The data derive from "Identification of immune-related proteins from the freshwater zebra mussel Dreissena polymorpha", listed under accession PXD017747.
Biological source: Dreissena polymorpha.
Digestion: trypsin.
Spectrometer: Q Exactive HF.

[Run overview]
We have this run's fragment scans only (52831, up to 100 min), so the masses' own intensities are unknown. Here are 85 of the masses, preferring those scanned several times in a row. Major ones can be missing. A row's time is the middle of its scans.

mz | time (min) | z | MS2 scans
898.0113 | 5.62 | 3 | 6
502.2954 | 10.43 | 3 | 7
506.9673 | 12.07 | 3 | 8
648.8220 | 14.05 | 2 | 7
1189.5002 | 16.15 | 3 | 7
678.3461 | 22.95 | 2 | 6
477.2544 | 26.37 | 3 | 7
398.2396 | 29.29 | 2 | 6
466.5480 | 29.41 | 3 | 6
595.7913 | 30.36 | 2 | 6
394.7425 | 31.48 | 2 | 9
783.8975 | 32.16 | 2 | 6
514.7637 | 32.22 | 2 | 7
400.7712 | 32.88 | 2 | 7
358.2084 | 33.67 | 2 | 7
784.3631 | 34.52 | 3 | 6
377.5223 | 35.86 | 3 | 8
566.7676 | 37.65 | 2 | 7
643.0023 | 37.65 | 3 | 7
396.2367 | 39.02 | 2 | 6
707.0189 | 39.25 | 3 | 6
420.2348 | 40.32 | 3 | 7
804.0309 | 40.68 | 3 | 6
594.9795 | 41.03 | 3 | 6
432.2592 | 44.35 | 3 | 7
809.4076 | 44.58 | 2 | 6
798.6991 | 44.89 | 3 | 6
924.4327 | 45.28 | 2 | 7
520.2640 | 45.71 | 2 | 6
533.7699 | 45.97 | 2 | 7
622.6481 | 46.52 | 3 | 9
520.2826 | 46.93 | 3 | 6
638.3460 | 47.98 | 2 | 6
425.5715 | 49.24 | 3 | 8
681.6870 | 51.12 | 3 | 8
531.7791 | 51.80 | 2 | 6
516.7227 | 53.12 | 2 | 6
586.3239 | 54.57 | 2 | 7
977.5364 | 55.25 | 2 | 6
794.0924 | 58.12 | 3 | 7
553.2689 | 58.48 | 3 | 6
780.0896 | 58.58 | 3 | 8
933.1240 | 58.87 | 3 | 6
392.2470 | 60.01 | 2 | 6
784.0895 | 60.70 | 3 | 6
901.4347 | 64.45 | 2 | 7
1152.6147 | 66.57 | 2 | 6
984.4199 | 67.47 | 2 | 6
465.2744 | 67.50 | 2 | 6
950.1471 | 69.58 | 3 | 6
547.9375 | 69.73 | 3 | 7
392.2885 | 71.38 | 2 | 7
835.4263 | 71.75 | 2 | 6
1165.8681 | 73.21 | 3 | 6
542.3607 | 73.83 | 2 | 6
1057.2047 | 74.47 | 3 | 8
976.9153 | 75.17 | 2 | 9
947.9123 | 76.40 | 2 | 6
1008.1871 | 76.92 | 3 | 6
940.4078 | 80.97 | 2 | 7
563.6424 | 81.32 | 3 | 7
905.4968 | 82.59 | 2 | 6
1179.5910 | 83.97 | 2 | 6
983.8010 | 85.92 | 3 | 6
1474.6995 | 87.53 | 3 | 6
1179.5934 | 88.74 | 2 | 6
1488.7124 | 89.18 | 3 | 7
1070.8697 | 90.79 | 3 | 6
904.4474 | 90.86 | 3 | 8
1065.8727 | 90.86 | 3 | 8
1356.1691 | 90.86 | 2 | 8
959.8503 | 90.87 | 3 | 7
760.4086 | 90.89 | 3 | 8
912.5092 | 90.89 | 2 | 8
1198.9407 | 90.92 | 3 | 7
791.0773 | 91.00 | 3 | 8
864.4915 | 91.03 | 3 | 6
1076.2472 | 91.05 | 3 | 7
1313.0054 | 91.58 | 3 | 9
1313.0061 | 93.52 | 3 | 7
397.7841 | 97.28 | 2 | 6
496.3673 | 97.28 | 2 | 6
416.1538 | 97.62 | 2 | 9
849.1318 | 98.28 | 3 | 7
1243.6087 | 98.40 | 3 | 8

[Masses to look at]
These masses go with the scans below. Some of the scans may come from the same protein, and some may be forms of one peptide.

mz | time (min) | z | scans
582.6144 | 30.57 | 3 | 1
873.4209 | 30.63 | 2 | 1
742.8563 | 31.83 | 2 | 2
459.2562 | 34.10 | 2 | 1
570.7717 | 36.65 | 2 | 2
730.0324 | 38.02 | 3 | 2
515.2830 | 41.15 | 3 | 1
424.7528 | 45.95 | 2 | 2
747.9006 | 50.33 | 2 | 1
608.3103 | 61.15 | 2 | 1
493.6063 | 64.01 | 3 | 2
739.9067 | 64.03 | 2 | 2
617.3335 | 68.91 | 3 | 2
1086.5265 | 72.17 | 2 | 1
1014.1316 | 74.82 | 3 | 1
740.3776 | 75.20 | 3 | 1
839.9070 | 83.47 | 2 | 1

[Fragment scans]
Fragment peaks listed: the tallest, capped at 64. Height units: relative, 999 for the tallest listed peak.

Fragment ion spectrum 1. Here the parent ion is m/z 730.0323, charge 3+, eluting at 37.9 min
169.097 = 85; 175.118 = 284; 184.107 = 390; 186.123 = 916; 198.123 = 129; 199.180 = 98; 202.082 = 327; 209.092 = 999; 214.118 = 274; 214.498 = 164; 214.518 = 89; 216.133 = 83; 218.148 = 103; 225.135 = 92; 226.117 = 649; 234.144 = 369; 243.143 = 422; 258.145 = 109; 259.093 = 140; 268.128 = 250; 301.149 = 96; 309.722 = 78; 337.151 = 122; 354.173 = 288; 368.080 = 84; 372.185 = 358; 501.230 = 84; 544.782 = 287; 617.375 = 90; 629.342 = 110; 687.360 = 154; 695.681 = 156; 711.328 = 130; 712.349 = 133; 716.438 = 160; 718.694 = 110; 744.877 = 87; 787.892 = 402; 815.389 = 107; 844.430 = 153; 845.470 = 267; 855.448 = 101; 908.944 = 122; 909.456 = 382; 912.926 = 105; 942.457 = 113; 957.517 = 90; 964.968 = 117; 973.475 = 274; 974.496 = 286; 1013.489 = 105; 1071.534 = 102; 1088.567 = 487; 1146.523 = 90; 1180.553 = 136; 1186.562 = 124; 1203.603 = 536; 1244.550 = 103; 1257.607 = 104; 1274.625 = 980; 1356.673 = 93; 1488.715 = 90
Candidate: NKEELSNVADNEEVRNLSK
Confidence in the match: 0.99
Assigned peaks:
mz,ion
1274.625,y11
186.123,int NV-CO
226.117,b2-NH3
1203.603,y10
1088.567,y9
243.143,b2
787.892,y14++
234.144,y2
372.185,b3
202.082,int SN
354.173,b3-H2O
544.782,y9++
214.118,int NV
973.475,y17++
845.470,y7
716.438,y6
687.360,y12++
844.430,y15++
259.093,int EE
1186.562,y10-NH3
908.944,y16++
964.968,y17-NH3++
258.145,int KE
815.389,b7
912.926,b16-NH3++
1257.607,y11-NH3
1071.534,y9-NH3
301.149,int SNV
1356.673,y12-NH3
225.135,b2-H2O
617.375,y5
957.517,y8-NH3
501.230,b4
216.133,y2-H2O

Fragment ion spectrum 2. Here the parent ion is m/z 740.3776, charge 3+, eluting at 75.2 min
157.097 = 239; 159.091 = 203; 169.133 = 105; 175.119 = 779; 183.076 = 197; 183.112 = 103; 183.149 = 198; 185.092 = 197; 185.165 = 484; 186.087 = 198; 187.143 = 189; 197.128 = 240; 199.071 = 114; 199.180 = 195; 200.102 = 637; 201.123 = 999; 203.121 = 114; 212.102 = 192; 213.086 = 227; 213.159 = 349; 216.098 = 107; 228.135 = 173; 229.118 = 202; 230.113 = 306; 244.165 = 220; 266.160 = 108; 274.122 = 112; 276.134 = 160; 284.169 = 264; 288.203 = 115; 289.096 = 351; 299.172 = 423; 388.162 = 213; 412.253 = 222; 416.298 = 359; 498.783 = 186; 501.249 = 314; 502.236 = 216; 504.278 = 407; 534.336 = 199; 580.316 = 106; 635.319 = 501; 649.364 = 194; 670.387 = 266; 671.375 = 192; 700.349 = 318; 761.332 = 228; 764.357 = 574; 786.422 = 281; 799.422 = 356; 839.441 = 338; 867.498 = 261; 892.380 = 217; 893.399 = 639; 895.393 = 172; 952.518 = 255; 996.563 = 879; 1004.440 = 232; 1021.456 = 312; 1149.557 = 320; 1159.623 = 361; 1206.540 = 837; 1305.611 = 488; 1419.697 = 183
Candidate: AQVLC(+57.02)QVIVGGAQEEMSLER with an M+2 precursor
Confidence in the match: 0.99
Assigned peaks:
mz,ion
1206.540,y11
175.119,y1
893.399,y7
200.102,b2
764.357,y6
635.319,y5
1305.611,y12
299.172,b3
504.278,y4
799.422,b7
700.349,b6
501.249,int QVLC(+57.02)
1021.456,y8
1004.440,y8-NH3
412.253,b4
502.236,y8-H2O++
388.162,int C(+57.02)QV
186.087,int GGA
183.076,b2-NH3

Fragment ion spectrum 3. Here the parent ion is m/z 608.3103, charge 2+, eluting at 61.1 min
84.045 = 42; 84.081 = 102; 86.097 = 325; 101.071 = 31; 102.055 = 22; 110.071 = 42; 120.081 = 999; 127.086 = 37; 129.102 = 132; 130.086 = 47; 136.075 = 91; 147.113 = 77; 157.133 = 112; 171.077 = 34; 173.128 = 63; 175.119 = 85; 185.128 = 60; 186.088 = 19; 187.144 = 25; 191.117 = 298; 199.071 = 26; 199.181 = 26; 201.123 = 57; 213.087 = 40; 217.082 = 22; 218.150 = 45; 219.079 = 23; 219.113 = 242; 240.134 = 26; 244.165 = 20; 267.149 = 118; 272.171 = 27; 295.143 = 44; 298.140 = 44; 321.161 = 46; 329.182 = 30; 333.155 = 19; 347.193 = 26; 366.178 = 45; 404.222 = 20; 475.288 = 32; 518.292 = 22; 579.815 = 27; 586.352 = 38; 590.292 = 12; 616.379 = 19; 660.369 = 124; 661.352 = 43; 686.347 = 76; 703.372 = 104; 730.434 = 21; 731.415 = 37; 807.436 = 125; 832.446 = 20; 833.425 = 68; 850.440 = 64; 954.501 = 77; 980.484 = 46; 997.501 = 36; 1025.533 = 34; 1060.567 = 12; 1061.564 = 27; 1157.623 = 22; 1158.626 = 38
Candidate: FAFFGQK(+43.01)EAK
Confidence in the match: 0.85
Assigned peaks:
mz,ion
120.081,F immonium
191.117,a2
219.113,b2
129.102,y1-H2O
267.149,int FF-CO
703.372,y6
84.081,K-NH3 immonium
147.113,y1
686.347,y6-NH3
850.440,y7
201.123,y2-NH3
130.086,y1-NH3
980.484,y8-NH3
218.150,y2
366.178,b3
295.143,int FF
84.045,E-H2O immonium
997.501,y8
101.071,Q immonium
329.182,y3-H2O
347.193,y3
518.292,y4
102.055,E immonium
186.088,int GQ
333.155,int FGQ

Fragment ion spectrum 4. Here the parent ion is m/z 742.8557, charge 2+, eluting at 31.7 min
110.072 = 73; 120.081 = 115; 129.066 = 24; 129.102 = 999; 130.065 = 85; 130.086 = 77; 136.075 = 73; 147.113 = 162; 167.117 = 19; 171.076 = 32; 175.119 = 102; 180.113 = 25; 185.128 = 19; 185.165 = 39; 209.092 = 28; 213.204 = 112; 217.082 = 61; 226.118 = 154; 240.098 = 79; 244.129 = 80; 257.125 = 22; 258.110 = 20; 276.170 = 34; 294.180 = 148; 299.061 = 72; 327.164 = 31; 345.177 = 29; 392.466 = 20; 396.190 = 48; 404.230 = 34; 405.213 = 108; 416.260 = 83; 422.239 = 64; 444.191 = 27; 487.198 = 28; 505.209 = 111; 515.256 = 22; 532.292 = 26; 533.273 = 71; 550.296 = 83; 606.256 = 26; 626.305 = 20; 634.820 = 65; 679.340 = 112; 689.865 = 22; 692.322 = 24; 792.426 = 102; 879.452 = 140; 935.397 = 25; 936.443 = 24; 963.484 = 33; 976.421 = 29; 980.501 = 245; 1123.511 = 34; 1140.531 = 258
Candidate: TDKC(+57.02)TSLEQQFK
Confidence in the match: 0.99
Assigned peaks:
mz,ion
129.102,y1-H2O
1140.531,y9
980.501,y8
147.113,y1
294.180,y2
879.452,y7
120.081,F immonium
679.340,y5
505.209,b4
405.213,y3-NH3
792.426,y6
550.296,y4
244.129,int DK
240.098,int EQ-H2O
130.086,y1-NH3
533.273,y4-NH3
634.820,y10++
422.239,y3
217.082,b2
404.230,y3-H2O
276.170,y2-H2O
1123.511,y9-NH3
963.484,y8-NH3
327.164,b3-H2O
345.177,b3
487.198,b4-H2O
606.256,b5
692.322,y11++
257.125,int QQ
626.305,y10-NH3++
258.110,int EQ

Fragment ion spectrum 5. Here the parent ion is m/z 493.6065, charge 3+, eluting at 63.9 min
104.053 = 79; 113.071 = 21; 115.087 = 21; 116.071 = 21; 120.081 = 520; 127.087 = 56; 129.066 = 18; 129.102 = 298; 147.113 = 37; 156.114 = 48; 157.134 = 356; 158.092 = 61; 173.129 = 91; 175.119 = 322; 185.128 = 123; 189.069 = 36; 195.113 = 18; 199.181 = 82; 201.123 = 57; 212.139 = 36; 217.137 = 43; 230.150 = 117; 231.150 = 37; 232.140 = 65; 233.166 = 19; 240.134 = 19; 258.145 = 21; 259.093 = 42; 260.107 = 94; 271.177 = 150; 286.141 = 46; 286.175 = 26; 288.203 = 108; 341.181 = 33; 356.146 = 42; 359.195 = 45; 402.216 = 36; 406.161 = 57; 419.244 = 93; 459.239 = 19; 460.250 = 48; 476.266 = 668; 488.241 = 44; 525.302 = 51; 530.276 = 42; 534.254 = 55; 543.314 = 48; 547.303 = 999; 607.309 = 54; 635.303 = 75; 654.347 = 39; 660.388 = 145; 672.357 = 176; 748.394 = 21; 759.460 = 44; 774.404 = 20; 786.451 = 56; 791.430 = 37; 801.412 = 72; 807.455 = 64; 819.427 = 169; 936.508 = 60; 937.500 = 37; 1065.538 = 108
Candidate: ALTKEEFLAGMLR
Confidence in the match: 0.99
Assigned peaks:
mz,ion
547.303,y5
476.266,y4
120.081,F immonium
157.134,a2
175.119,y1
672.357,b6
819.427,b7
271.177,y2-NH3
660.388,y6
185.128,b2
230.150,int TK
1065.538,y9
288.203,y2
260.107,int AGM
419.244,y3
104.053,M immonium
801.412,b7-H2O
807.455,y7
158.092,y1-NH3
406.161,int EEF
534.254,int KEEF
525.302,b5-H2O
543.314,b5
359.195,int TKE
259.093,int EE
530.276,y5-NH3
654.347,b6-H2O
791.430,a7
212.139,int TK-H2O
402.216,y3-NH3
189.069,int GM
341.181,int TKE-H2O
286.175,b3
258.145,int KE
459.239,y4-NH3
240.134,int KE-H2O
129.066,int AG

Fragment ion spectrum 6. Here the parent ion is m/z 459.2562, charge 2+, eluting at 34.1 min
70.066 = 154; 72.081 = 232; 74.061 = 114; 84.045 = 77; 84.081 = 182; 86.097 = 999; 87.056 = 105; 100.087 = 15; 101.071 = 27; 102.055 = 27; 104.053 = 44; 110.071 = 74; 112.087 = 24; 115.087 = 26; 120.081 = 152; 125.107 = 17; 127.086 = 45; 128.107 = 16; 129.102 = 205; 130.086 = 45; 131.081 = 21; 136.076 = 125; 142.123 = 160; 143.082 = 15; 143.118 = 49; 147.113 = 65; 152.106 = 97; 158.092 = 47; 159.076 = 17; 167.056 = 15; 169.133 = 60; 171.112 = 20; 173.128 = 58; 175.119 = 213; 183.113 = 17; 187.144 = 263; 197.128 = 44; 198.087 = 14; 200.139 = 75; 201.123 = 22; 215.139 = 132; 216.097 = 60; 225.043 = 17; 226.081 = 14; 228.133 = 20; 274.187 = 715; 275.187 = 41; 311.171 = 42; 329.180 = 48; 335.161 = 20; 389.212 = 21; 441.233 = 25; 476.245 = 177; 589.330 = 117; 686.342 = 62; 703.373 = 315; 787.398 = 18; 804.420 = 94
Candidate: LTNLSDVR
Confidence in the match: 0.99
Assigned peaks:
mz,ion
86.097,L/I immonium
274.187,y2
703.373,y6
187.144,a2
72.081,V immonium
175.119,y1
476.245,y4
215.139,b2
589.330,y5
74.061,T immonium
87.056,N immonium
804.420,y7
200.139,int NL-CO
686.342,y6-NH3
216.097,int TN
173.128,int LS-CO
329.180,b3
158.092,y1-NH3
197.128,b2-H2O
311.171,b3-H2O
112.087,R-NH3 immonium
201.123,int LS
389.212,y3
228.133,int NL
787.398,y7-NH3
183.113,int LS-H2O
198.087,int TN-H2O

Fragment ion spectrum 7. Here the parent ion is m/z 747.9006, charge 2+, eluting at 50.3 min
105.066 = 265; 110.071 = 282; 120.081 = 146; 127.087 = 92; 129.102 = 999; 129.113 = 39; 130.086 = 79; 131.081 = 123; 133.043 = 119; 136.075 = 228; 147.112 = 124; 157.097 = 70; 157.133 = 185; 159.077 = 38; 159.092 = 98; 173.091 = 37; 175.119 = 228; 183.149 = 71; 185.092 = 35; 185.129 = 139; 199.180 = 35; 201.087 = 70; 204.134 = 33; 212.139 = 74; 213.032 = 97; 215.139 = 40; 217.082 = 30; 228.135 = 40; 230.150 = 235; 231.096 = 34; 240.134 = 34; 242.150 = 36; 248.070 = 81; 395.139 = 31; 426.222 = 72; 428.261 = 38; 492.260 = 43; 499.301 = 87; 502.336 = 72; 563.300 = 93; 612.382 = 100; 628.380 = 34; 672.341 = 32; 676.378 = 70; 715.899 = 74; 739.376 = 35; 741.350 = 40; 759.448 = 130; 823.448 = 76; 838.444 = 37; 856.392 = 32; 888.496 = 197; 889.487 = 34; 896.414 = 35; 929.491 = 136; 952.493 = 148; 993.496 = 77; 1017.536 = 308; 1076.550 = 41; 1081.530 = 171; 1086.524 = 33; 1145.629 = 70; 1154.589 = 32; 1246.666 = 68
Against scan 5, this peptide measures about 15.99 Da heavier. Shared peaks include that scan's b2 and y1. Moved by the same mass: scan 5's y4 to 492.260, y5 to 563.300, y6 to 676.378, y7 to 823.448, y9 to 1081.530.
Candidate: ALTKEEFLAGM(+15.99)LR
Confidence in the match: 0.99
Assigned peaks:
mz,ion
1017.536,y9-CH4SO
175.119,y1
888.496,y8-CH4SO
157.133,a2
1081.530,y9
952.493,y8
120.081,F immonium
185.129,b2
759.448,y7-CH4SO
612.382,y6-CH4SO
563.300,y5
499.301,y5-CH4SO
823.448,y7
715.899,precursor-CH4SO++
1145.629,y10-CH4SO
676.378,y6
492.260,y4
129.113,R immonium
428.261,y4-CH4SO

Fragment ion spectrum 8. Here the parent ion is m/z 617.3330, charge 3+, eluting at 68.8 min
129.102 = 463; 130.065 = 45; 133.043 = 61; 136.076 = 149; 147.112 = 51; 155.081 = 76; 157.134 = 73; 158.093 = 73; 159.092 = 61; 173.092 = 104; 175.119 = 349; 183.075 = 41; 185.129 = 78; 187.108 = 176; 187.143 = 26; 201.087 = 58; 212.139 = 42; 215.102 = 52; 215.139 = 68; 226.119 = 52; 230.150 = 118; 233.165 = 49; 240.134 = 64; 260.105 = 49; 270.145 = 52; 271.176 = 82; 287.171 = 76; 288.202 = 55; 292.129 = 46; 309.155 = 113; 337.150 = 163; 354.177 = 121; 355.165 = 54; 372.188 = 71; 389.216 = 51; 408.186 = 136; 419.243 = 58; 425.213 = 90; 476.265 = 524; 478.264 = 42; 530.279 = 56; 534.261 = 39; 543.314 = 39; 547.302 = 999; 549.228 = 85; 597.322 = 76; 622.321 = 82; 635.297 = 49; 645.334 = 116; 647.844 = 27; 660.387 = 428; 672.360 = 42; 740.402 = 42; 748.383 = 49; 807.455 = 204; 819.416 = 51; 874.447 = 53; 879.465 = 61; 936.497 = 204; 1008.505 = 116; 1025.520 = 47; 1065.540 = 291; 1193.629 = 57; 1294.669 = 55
Compared with scan 5, the neutral mass is about 371.18 Da heavier. The peaks in common include that scan's y1, y2, y3, y4, y5, y6, y7 and y9.
Candidate: EAK(+43.01)ALTKEEFLAGMLR
Confidence in the match: 0.90
Assigned peaks:
mz,ion
547.302,y5
476.265,y4
660.387,y6
175.119,y1
1065.540,y9
807.455,y7
936.497,y8
354.177,b3-H2O
230.150,int TK
173.092,a2
425.213,b4-H2O
271.176,y2-NH3
185.129,int AL
597.322,y10++
158.093,y1-NH3
157.134,int AL-CO
372.188,b3
215.139,int LT
419.243,y3
201.087,b2
1193.629,y10
530.279,y5-NH3
288.202,y2
355.165,b3-NH3
270.145,b5-NH3++
389.216,int FLAG
260.105,int AGM
1025.520,b9-H2O
212.139,int TK-H2O
183.075,b2-H2O
647.844,y11++
187.143,int LT-CO

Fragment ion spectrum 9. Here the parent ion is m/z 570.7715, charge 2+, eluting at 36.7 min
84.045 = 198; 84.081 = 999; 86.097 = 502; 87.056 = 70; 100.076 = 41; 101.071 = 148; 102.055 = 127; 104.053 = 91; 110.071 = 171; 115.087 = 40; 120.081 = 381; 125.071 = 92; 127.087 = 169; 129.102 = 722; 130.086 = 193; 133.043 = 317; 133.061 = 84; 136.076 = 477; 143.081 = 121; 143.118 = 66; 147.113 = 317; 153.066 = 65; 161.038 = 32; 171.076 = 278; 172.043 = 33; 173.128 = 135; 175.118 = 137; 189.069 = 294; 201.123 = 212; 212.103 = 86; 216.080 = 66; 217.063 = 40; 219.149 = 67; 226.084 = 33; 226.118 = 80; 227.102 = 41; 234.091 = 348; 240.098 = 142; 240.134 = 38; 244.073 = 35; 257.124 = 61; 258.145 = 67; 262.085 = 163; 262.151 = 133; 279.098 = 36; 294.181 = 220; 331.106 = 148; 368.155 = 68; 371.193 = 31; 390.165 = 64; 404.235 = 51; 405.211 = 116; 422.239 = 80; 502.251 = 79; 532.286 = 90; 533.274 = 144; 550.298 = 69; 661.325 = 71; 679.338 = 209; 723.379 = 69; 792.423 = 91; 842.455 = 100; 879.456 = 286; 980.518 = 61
Compared with scan 4, this peptide measures about 344.17 Da lighter. Shared peaks include that scan's y1, y2, y3, y4, y5, y6 and y7. Shifted by that mass: that scan's b5 to 262.085 (b2 here).
Candidate: C(+57.02)TSLEQQFK
Confidence in the match: 0.99
Assigned peaks:
mz,ion
84.081,K-NH3 immonium
129.102,y1-H2O
86.097,L/I immonium
120.081,F immonium
234.091,a2
133.043,a1
147.113,y1
879.456,y7
294.181,y2
679.338,y5
84.045,E-H2O immonium
130.086,y1-NH3
262.085,b2
101.071,Q immonium
331.106,b3-H2O
533.274,y4-NH3
102.055,E immonium
405.211,y3-NH3
792.423,y6
532.286,y4-H2O
422.239,y3
661.325,y5-H2O
550.298,y4
244.073,b2-H2O
371.193,int LEQ

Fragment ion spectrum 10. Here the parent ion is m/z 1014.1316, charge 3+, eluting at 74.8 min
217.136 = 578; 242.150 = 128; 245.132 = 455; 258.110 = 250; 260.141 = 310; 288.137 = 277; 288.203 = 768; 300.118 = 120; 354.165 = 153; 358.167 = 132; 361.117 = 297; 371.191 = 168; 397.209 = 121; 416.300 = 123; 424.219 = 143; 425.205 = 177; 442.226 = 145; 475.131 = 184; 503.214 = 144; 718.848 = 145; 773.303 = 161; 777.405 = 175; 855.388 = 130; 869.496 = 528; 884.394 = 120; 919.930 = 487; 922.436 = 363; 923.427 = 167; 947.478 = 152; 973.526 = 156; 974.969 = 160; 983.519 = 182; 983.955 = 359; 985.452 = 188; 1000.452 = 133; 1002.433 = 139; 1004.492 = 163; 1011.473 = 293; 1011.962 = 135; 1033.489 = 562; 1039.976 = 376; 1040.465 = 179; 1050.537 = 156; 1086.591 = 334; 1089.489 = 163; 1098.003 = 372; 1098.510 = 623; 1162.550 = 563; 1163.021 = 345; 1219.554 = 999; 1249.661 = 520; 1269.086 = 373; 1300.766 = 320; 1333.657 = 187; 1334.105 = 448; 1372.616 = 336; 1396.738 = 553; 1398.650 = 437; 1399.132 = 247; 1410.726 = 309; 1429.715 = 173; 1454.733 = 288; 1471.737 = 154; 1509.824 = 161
Candidate: LMEEVNEEVQAEMAAGSAIDETEMTRR with an M+1 precursor
Confidence in the match: 0.90
Assigned peaks:
mz,ion
1219.554,y22++
1098.510,y20++ M+1
217.136,a2
1162.550,y21++
1033.489,y19++
919.930,y17++
245.132,b2
1269.086,y23++
1098.003,y20++
922.436,y7
983.955,y18++
1089.489,y20-NH3++
718.848,y13++
503.214,b4
397.209,y6++
884.394,y16++

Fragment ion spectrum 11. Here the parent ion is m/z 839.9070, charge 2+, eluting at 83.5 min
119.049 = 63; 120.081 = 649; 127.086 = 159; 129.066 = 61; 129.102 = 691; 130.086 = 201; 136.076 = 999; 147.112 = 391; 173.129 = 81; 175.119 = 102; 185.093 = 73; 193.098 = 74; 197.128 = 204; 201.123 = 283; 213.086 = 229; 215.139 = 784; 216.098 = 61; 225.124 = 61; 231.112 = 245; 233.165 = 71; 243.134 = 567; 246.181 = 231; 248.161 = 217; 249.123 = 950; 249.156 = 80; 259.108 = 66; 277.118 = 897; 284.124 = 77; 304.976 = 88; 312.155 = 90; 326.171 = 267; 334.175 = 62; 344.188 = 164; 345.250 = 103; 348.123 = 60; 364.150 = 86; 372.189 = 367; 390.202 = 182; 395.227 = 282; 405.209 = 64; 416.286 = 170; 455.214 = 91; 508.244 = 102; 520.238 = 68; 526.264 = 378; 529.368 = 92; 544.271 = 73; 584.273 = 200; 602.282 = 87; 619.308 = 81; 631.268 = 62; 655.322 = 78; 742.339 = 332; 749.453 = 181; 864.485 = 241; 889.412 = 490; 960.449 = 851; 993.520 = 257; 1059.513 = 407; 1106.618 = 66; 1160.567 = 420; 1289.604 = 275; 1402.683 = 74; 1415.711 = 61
Candidate: EFLETVAFSEMFTK
Confidence in the match: 0.99
Assigned peaks:
mz,ion
249.123,a2
277.118,b2
960.449,y8
215.139,int LE-CO
129.102,y1-H2O
120.081,F immonium
243.134,int LE
889.412,y7
1160.567,y10
1059.513,y9
147.112,y1
526.264,y4
372.189,b3-H2O
742.339,y6
201.123,int TV
395.227,y3
1289.604,y11
248.161,y2
130.086,y1-NH3
390.202,b3
602.282,b5-H2O
364.150,int FSE
173.129,int TV-CO
655.322,y5
1402.683,y12
259.108,b2-H2O
225.124,int LE-H2O
348.123,int SEM

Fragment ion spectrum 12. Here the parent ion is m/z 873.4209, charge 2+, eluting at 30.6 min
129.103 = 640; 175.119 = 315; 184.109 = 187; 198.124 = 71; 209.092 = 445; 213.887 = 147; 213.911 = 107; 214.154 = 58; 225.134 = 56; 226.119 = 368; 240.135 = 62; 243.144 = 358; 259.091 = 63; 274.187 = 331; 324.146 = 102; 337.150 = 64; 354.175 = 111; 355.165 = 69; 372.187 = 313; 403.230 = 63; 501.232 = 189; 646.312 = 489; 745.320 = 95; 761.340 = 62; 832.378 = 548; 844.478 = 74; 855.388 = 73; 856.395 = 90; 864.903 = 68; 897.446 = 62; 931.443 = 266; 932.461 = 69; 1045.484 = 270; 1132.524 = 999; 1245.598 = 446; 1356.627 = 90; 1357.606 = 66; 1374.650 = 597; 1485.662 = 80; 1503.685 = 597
Compared with scan 1, the neutral mass is about 442.25 Da lighter. Shared peaks include scan 1's b2, b3 and b4. Moved by the same mass: scan 1's y6 to 274.187 (y2 here), y7 to 403.230 (y3 here), y9 to 646.312 (y5 here), y10 to 761.340 (y6 here), y11 to 832.378 (y7 here).
Candidate: NKEELSNVADNEEVR
Confidence in the match: 0.99
Assigned peaks:
mz,ion
1132.524,y10
1503.685,y13
1374.650,y12
832.378,y7
646.312,y5
1245.598,y11
226.119,b2-NH3
243.144,b2
274.187,y2
175.119,y1
372.187,b3
1045.484,y9
931.443,y8
501.232,b4
354.175,b3-H2O
1356.627,y12-H2O
1485.662,y13-H2O
355.165,b3-NH3
864.903,precursor-NH3++
1357.606,y12-NH3
259.091,int EE
403.230,y3
761.340,y6
225.134,b2-H2O

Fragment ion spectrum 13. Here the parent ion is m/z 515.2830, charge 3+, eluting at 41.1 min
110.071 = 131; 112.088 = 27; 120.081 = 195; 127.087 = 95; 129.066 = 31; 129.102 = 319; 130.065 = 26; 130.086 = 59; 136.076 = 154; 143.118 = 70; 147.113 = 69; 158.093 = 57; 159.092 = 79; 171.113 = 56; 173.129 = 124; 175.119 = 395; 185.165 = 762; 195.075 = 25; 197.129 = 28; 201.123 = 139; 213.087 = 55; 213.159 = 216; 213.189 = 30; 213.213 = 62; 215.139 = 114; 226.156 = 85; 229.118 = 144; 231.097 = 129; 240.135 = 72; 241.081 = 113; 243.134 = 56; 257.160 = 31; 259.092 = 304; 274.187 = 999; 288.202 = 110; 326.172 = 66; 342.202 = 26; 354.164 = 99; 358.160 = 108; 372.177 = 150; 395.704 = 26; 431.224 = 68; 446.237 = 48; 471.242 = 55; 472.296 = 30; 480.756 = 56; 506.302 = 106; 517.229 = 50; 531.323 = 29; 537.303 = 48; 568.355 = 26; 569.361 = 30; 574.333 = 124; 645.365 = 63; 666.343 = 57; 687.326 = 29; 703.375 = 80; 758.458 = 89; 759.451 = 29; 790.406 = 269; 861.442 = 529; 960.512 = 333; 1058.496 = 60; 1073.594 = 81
Candidate: IVEEIVASEKGDVR
Confidence in the match: 0.99
Assigned peaks:
mz,ion
274.187,y2
185.165,a2
861.442,y8
175.119,y1
960.512,y9
259.092,int EE
790.406,y7
213.159,b2
372.177,int EEI
229.118,int VE
201.123,int VE-CO
231.097,int EE-CO
574.333,y5
215.139,int EI-CO
241.081,int EE-H2O
358.160,int VEE
354.164,int EEI-H2O
1073.594,y10
703.375,y6
143.118,int VA-CO
431.224,y8++
158.093,y1-NH3
666.343,y12++
243.134,int EI
171.113,int VA
480.756,y9++
471.242,b4
537.303,y10++
446.237,y4
257.160,y2-NH3
112.088,R-NH3 immonium
342.202,b3
395.704,y7++

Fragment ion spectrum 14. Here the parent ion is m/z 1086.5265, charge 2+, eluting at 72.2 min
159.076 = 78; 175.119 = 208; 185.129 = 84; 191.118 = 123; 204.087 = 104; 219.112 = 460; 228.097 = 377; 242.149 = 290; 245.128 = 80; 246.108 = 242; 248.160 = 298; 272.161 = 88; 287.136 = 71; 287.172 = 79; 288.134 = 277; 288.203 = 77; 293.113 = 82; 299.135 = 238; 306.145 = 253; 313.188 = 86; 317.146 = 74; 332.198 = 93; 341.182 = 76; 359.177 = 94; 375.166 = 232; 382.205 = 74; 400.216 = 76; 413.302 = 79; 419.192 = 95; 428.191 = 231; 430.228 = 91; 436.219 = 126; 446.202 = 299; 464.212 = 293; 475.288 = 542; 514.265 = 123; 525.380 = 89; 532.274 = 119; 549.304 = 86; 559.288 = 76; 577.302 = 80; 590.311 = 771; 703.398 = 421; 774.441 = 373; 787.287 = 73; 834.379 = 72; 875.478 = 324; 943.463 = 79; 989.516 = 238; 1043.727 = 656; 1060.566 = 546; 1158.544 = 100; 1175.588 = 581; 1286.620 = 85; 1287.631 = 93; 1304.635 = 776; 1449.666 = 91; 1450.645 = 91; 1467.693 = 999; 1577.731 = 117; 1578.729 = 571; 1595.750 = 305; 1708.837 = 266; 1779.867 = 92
Candidate: FASSALQYEDANTAIDNLTK
Confidence in the match: 0.99
Assigned peaks:
mz,ion
1467.693,y13
1304.635,y12
590.311,y5
1175.588,y11
1578.729,y14-NH3
1060.566,y10
475.288,y4
219.112,b2
703.398,y6
228.097,int ASS-H2O
774.441,y7
875.478,y8
1595.750,y14
446.202,b5-H2O
248.160,y2
464.212,b5
242.149,int LQ
288.134,b3-H2O
1708.837,y15
306.145,b3
246.108,int ASS
989.516,y9
375.166,b4-H2O
436.219,a5
191.118,a2
1577.731,y14-H2O
1158.544,y11-NH3
1287.631,y12-H2O M+1
1779.867,y16
1450.645,y13-NH3
1449.666,y13-H2O
272.161,int SAL
313.188,int ALQ
549.304,a6
1286.620,y12-H2O
185.129,int AL
293.113,int YE
577.302,b6
159.076,int AS
400.216,int SALQ
559.288,b6-H2O
317.146,int ASSA
287.136,int ANT

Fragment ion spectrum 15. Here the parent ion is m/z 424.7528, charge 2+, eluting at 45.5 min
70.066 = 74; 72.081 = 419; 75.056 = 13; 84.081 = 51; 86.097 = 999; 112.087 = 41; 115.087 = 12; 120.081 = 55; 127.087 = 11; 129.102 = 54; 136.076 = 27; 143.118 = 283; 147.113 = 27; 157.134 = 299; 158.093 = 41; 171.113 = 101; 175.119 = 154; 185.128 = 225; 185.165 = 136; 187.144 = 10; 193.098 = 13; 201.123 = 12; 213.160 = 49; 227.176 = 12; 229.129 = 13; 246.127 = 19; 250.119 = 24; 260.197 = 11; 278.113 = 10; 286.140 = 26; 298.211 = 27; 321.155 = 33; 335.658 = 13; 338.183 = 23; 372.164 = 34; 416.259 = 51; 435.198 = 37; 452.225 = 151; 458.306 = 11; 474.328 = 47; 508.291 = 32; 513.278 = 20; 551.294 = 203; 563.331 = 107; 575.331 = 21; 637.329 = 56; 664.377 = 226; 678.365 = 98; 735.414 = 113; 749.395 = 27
Candidate: LALVNYR
Confidence in the match: 0.99
Assigned peaks:
mz,ion
86.097,L/I immonium
72.081,V immonium
157.134,a2
664.377,y5
185.128,b2
551.294,y4
175.119,y1
452.225,y3
185.165,int LV-CO
735.414,y6
213.160,int LV
158.093,y1-NH3
112.087,R-NH3 immonium
435.198,y3-NH3
321.155,y2-NH3
298.211,b3
136.076,Y immonium
250.119,int NY-CO
338.183,y2
278.113,int NY

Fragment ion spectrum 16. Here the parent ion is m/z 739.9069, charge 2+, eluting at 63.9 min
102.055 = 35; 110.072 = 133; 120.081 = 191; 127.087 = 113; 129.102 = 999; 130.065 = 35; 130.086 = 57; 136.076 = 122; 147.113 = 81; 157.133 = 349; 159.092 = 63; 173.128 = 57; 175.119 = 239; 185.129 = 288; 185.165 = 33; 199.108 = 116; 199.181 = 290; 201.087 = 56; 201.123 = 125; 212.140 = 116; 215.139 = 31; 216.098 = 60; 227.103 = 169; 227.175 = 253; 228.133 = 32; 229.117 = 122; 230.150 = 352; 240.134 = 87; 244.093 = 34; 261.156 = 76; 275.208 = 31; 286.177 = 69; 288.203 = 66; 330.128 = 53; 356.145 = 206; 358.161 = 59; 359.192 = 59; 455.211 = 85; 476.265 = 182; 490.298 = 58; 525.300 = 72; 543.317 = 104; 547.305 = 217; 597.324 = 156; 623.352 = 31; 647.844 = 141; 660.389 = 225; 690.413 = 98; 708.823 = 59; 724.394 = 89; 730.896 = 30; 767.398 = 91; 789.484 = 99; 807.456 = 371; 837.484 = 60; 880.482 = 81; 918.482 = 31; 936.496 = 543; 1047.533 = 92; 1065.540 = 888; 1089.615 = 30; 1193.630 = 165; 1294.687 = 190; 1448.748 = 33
Same neutral mass as scan 5, in a different charge state and at about the same time. The peaks in common include that scan's b5, y1, y2, y4, y5, y6, y7 and y9.
Candidate: ALTKEEFLAGMLR
Confidence in the match: 0.99
Assigned peaks:
mz,ion
1065.540,y9
936.496,y8
807.456,y7
230.150,int TK
157.133,a2
185.129,b2
175.119,y1
660.389,y6
547.305,y5
120.081,F immonium
1294.687,y11
476.265,y4
1193.630,y10
597.324,y10++
647.844,y11++
212.140,int TK-H2O
543.317,b5
1047.533,y9-H2O
525.300,b5-H2O
286.177,b3
288.203,y2
359.192,int TKE
102.055,E immonium
215.139,int LT
918.482,y8-H2O
730.896,precursor-H2O++

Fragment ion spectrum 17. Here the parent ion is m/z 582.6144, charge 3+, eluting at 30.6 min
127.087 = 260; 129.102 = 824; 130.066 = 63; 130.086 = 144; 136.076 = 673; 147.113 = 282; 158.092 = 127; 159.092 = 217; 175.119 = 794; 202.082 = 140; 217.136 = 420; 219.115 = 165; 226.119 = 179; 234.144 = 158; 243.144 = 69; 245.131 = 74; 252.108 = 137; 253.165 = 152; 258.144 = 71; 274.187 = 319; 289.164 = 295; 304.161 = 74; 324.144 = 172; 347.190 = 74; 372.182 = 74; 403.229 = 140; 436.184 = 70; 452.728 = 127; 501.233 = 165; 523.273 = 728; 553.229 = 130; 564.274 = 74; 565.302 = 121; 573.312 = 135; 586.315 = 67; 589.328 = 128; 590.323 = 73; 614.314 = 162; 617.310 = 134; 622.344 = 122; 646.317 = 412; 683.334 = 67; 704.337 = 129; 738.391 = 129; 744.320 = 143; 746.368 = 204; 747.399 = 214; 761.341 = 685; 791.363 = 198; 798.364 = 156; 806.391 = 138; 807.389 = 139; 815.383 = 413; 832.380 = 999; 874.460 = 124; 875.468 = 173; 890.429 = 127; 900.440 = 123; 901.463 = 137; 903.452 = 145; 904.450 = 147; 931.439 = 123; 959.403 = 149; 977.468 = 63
Same neutral mass as scan 12, at another charge and at about the same time. Recurring here: that scan's b4, y1, y2, y3, y5, y6, y7 and y8.
Candidate: NKEELSNVADNEEVR
Confidence in the match: 0.99
Assigned peaks:
mz,ion
832.380,y7
175.119,y1
761.341,y6
815.383,b7
646.317,y5
274.187,y2
226.119,b2-NH3
501.233,b4
614.314,b5
798.364,b7-NH3
744.320,y6-NH3
403.229,y3
807.389,y14-H2O++
158.092,y1-NH3
931.439,y8
372.182,b3
243.144,b2
683.334,b6-H2O
586.315,a5

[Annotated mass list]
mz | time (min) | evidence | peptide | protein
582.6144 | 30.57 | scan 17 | NKEELSNVADNEEVR | VWFA domain-containing protein (A0A9D4LI89)
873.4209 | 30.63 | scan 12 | NKEELSNVADNEEVR | VWFA domain-containing protein (A0A9D4LI89)
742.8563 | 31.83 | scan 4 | TDKC(+57.02)TSLEQQFK | EF-hand domain-containing protein (A0A9D4HJ55)
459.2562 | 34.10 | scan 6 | LTNLSDVR | a variant or close relative of VWFA domain-containing protein (A0A9D4LI89)
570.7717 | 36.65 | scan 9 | C(+57.02)TSLEQQFK | EF-hand domain-containing protein (A0A9D4HJ55)
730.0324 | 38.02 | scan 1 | NKEELSNVADNEEVRNLSK | VWFA domain-containing protein (A0A9D4LI89)
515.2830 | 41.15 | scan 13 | IVEEIVASEKGDVR | VWFA domain-containing protein (A0A9D4LI89)
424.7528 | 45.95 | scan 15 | LALVNYR | VWFA domain-containing protein (A0A9D4LI89)
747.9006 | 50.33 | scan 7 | ALTKEEFLAGM(+15.99)LR | EF-hand domain-containing protein (A0A9D4HJ55)
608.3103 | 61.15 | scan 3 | FAFFGQK(+43.01)EAK | EF-hand domain-containing protein (A0A9D4HJ55)
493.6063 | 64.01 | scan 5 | ALTKEEFLAGMLR | EF-hand domain-containing protein (A0A9D4HJ55)
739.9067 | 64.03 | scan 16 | ALTKEEFLAGMLR | EF-hand domain-containing protein (A0A9D4HJ55)
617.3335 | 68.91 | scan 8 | EAK(+43.01)ALTKEEFLAGMLR | EF-hand domain-containing protein (A0A9D4HJ55)
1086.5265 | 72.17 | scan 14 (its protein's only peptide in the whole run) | FASSALQYEDANTAIDNLTK | Uncharacterized protein (A0A9D4D772) (rests on one peptide)
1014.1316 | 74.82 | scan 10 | LMEEVNEEVQAEMAAGSAIDETEMTRR with an M+1 precursor | VWFA domain-containing protein (A0A9D4LI89)
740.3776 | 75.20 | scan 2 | AQVLC(+57.02)QVIVGGAQEEMSLER with an M+2 precursor | VWFA domain-containing protein (A0A9D4LI89)
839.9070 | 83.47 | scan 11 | EFLETVAFSEMFTK | EF-hand domain-containing protein (A0A9D4HJ55)

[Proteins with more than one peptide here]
- Scans 1, 2, 6, 10, 12, 13, 15 and 17: 7 peptides of VWFA domain-containing protein (DPMN_101876, A0A9D4LI89) or of its close relatives.
- Scans 3, 4, 5, 7, 8, 9, 11 and 16: 6 peptides of EF-hand domain-containing protein (DPMN_061345, A0A9D4HJ55). These scans cover residues 50-84 and 132-145 of its 149 residues.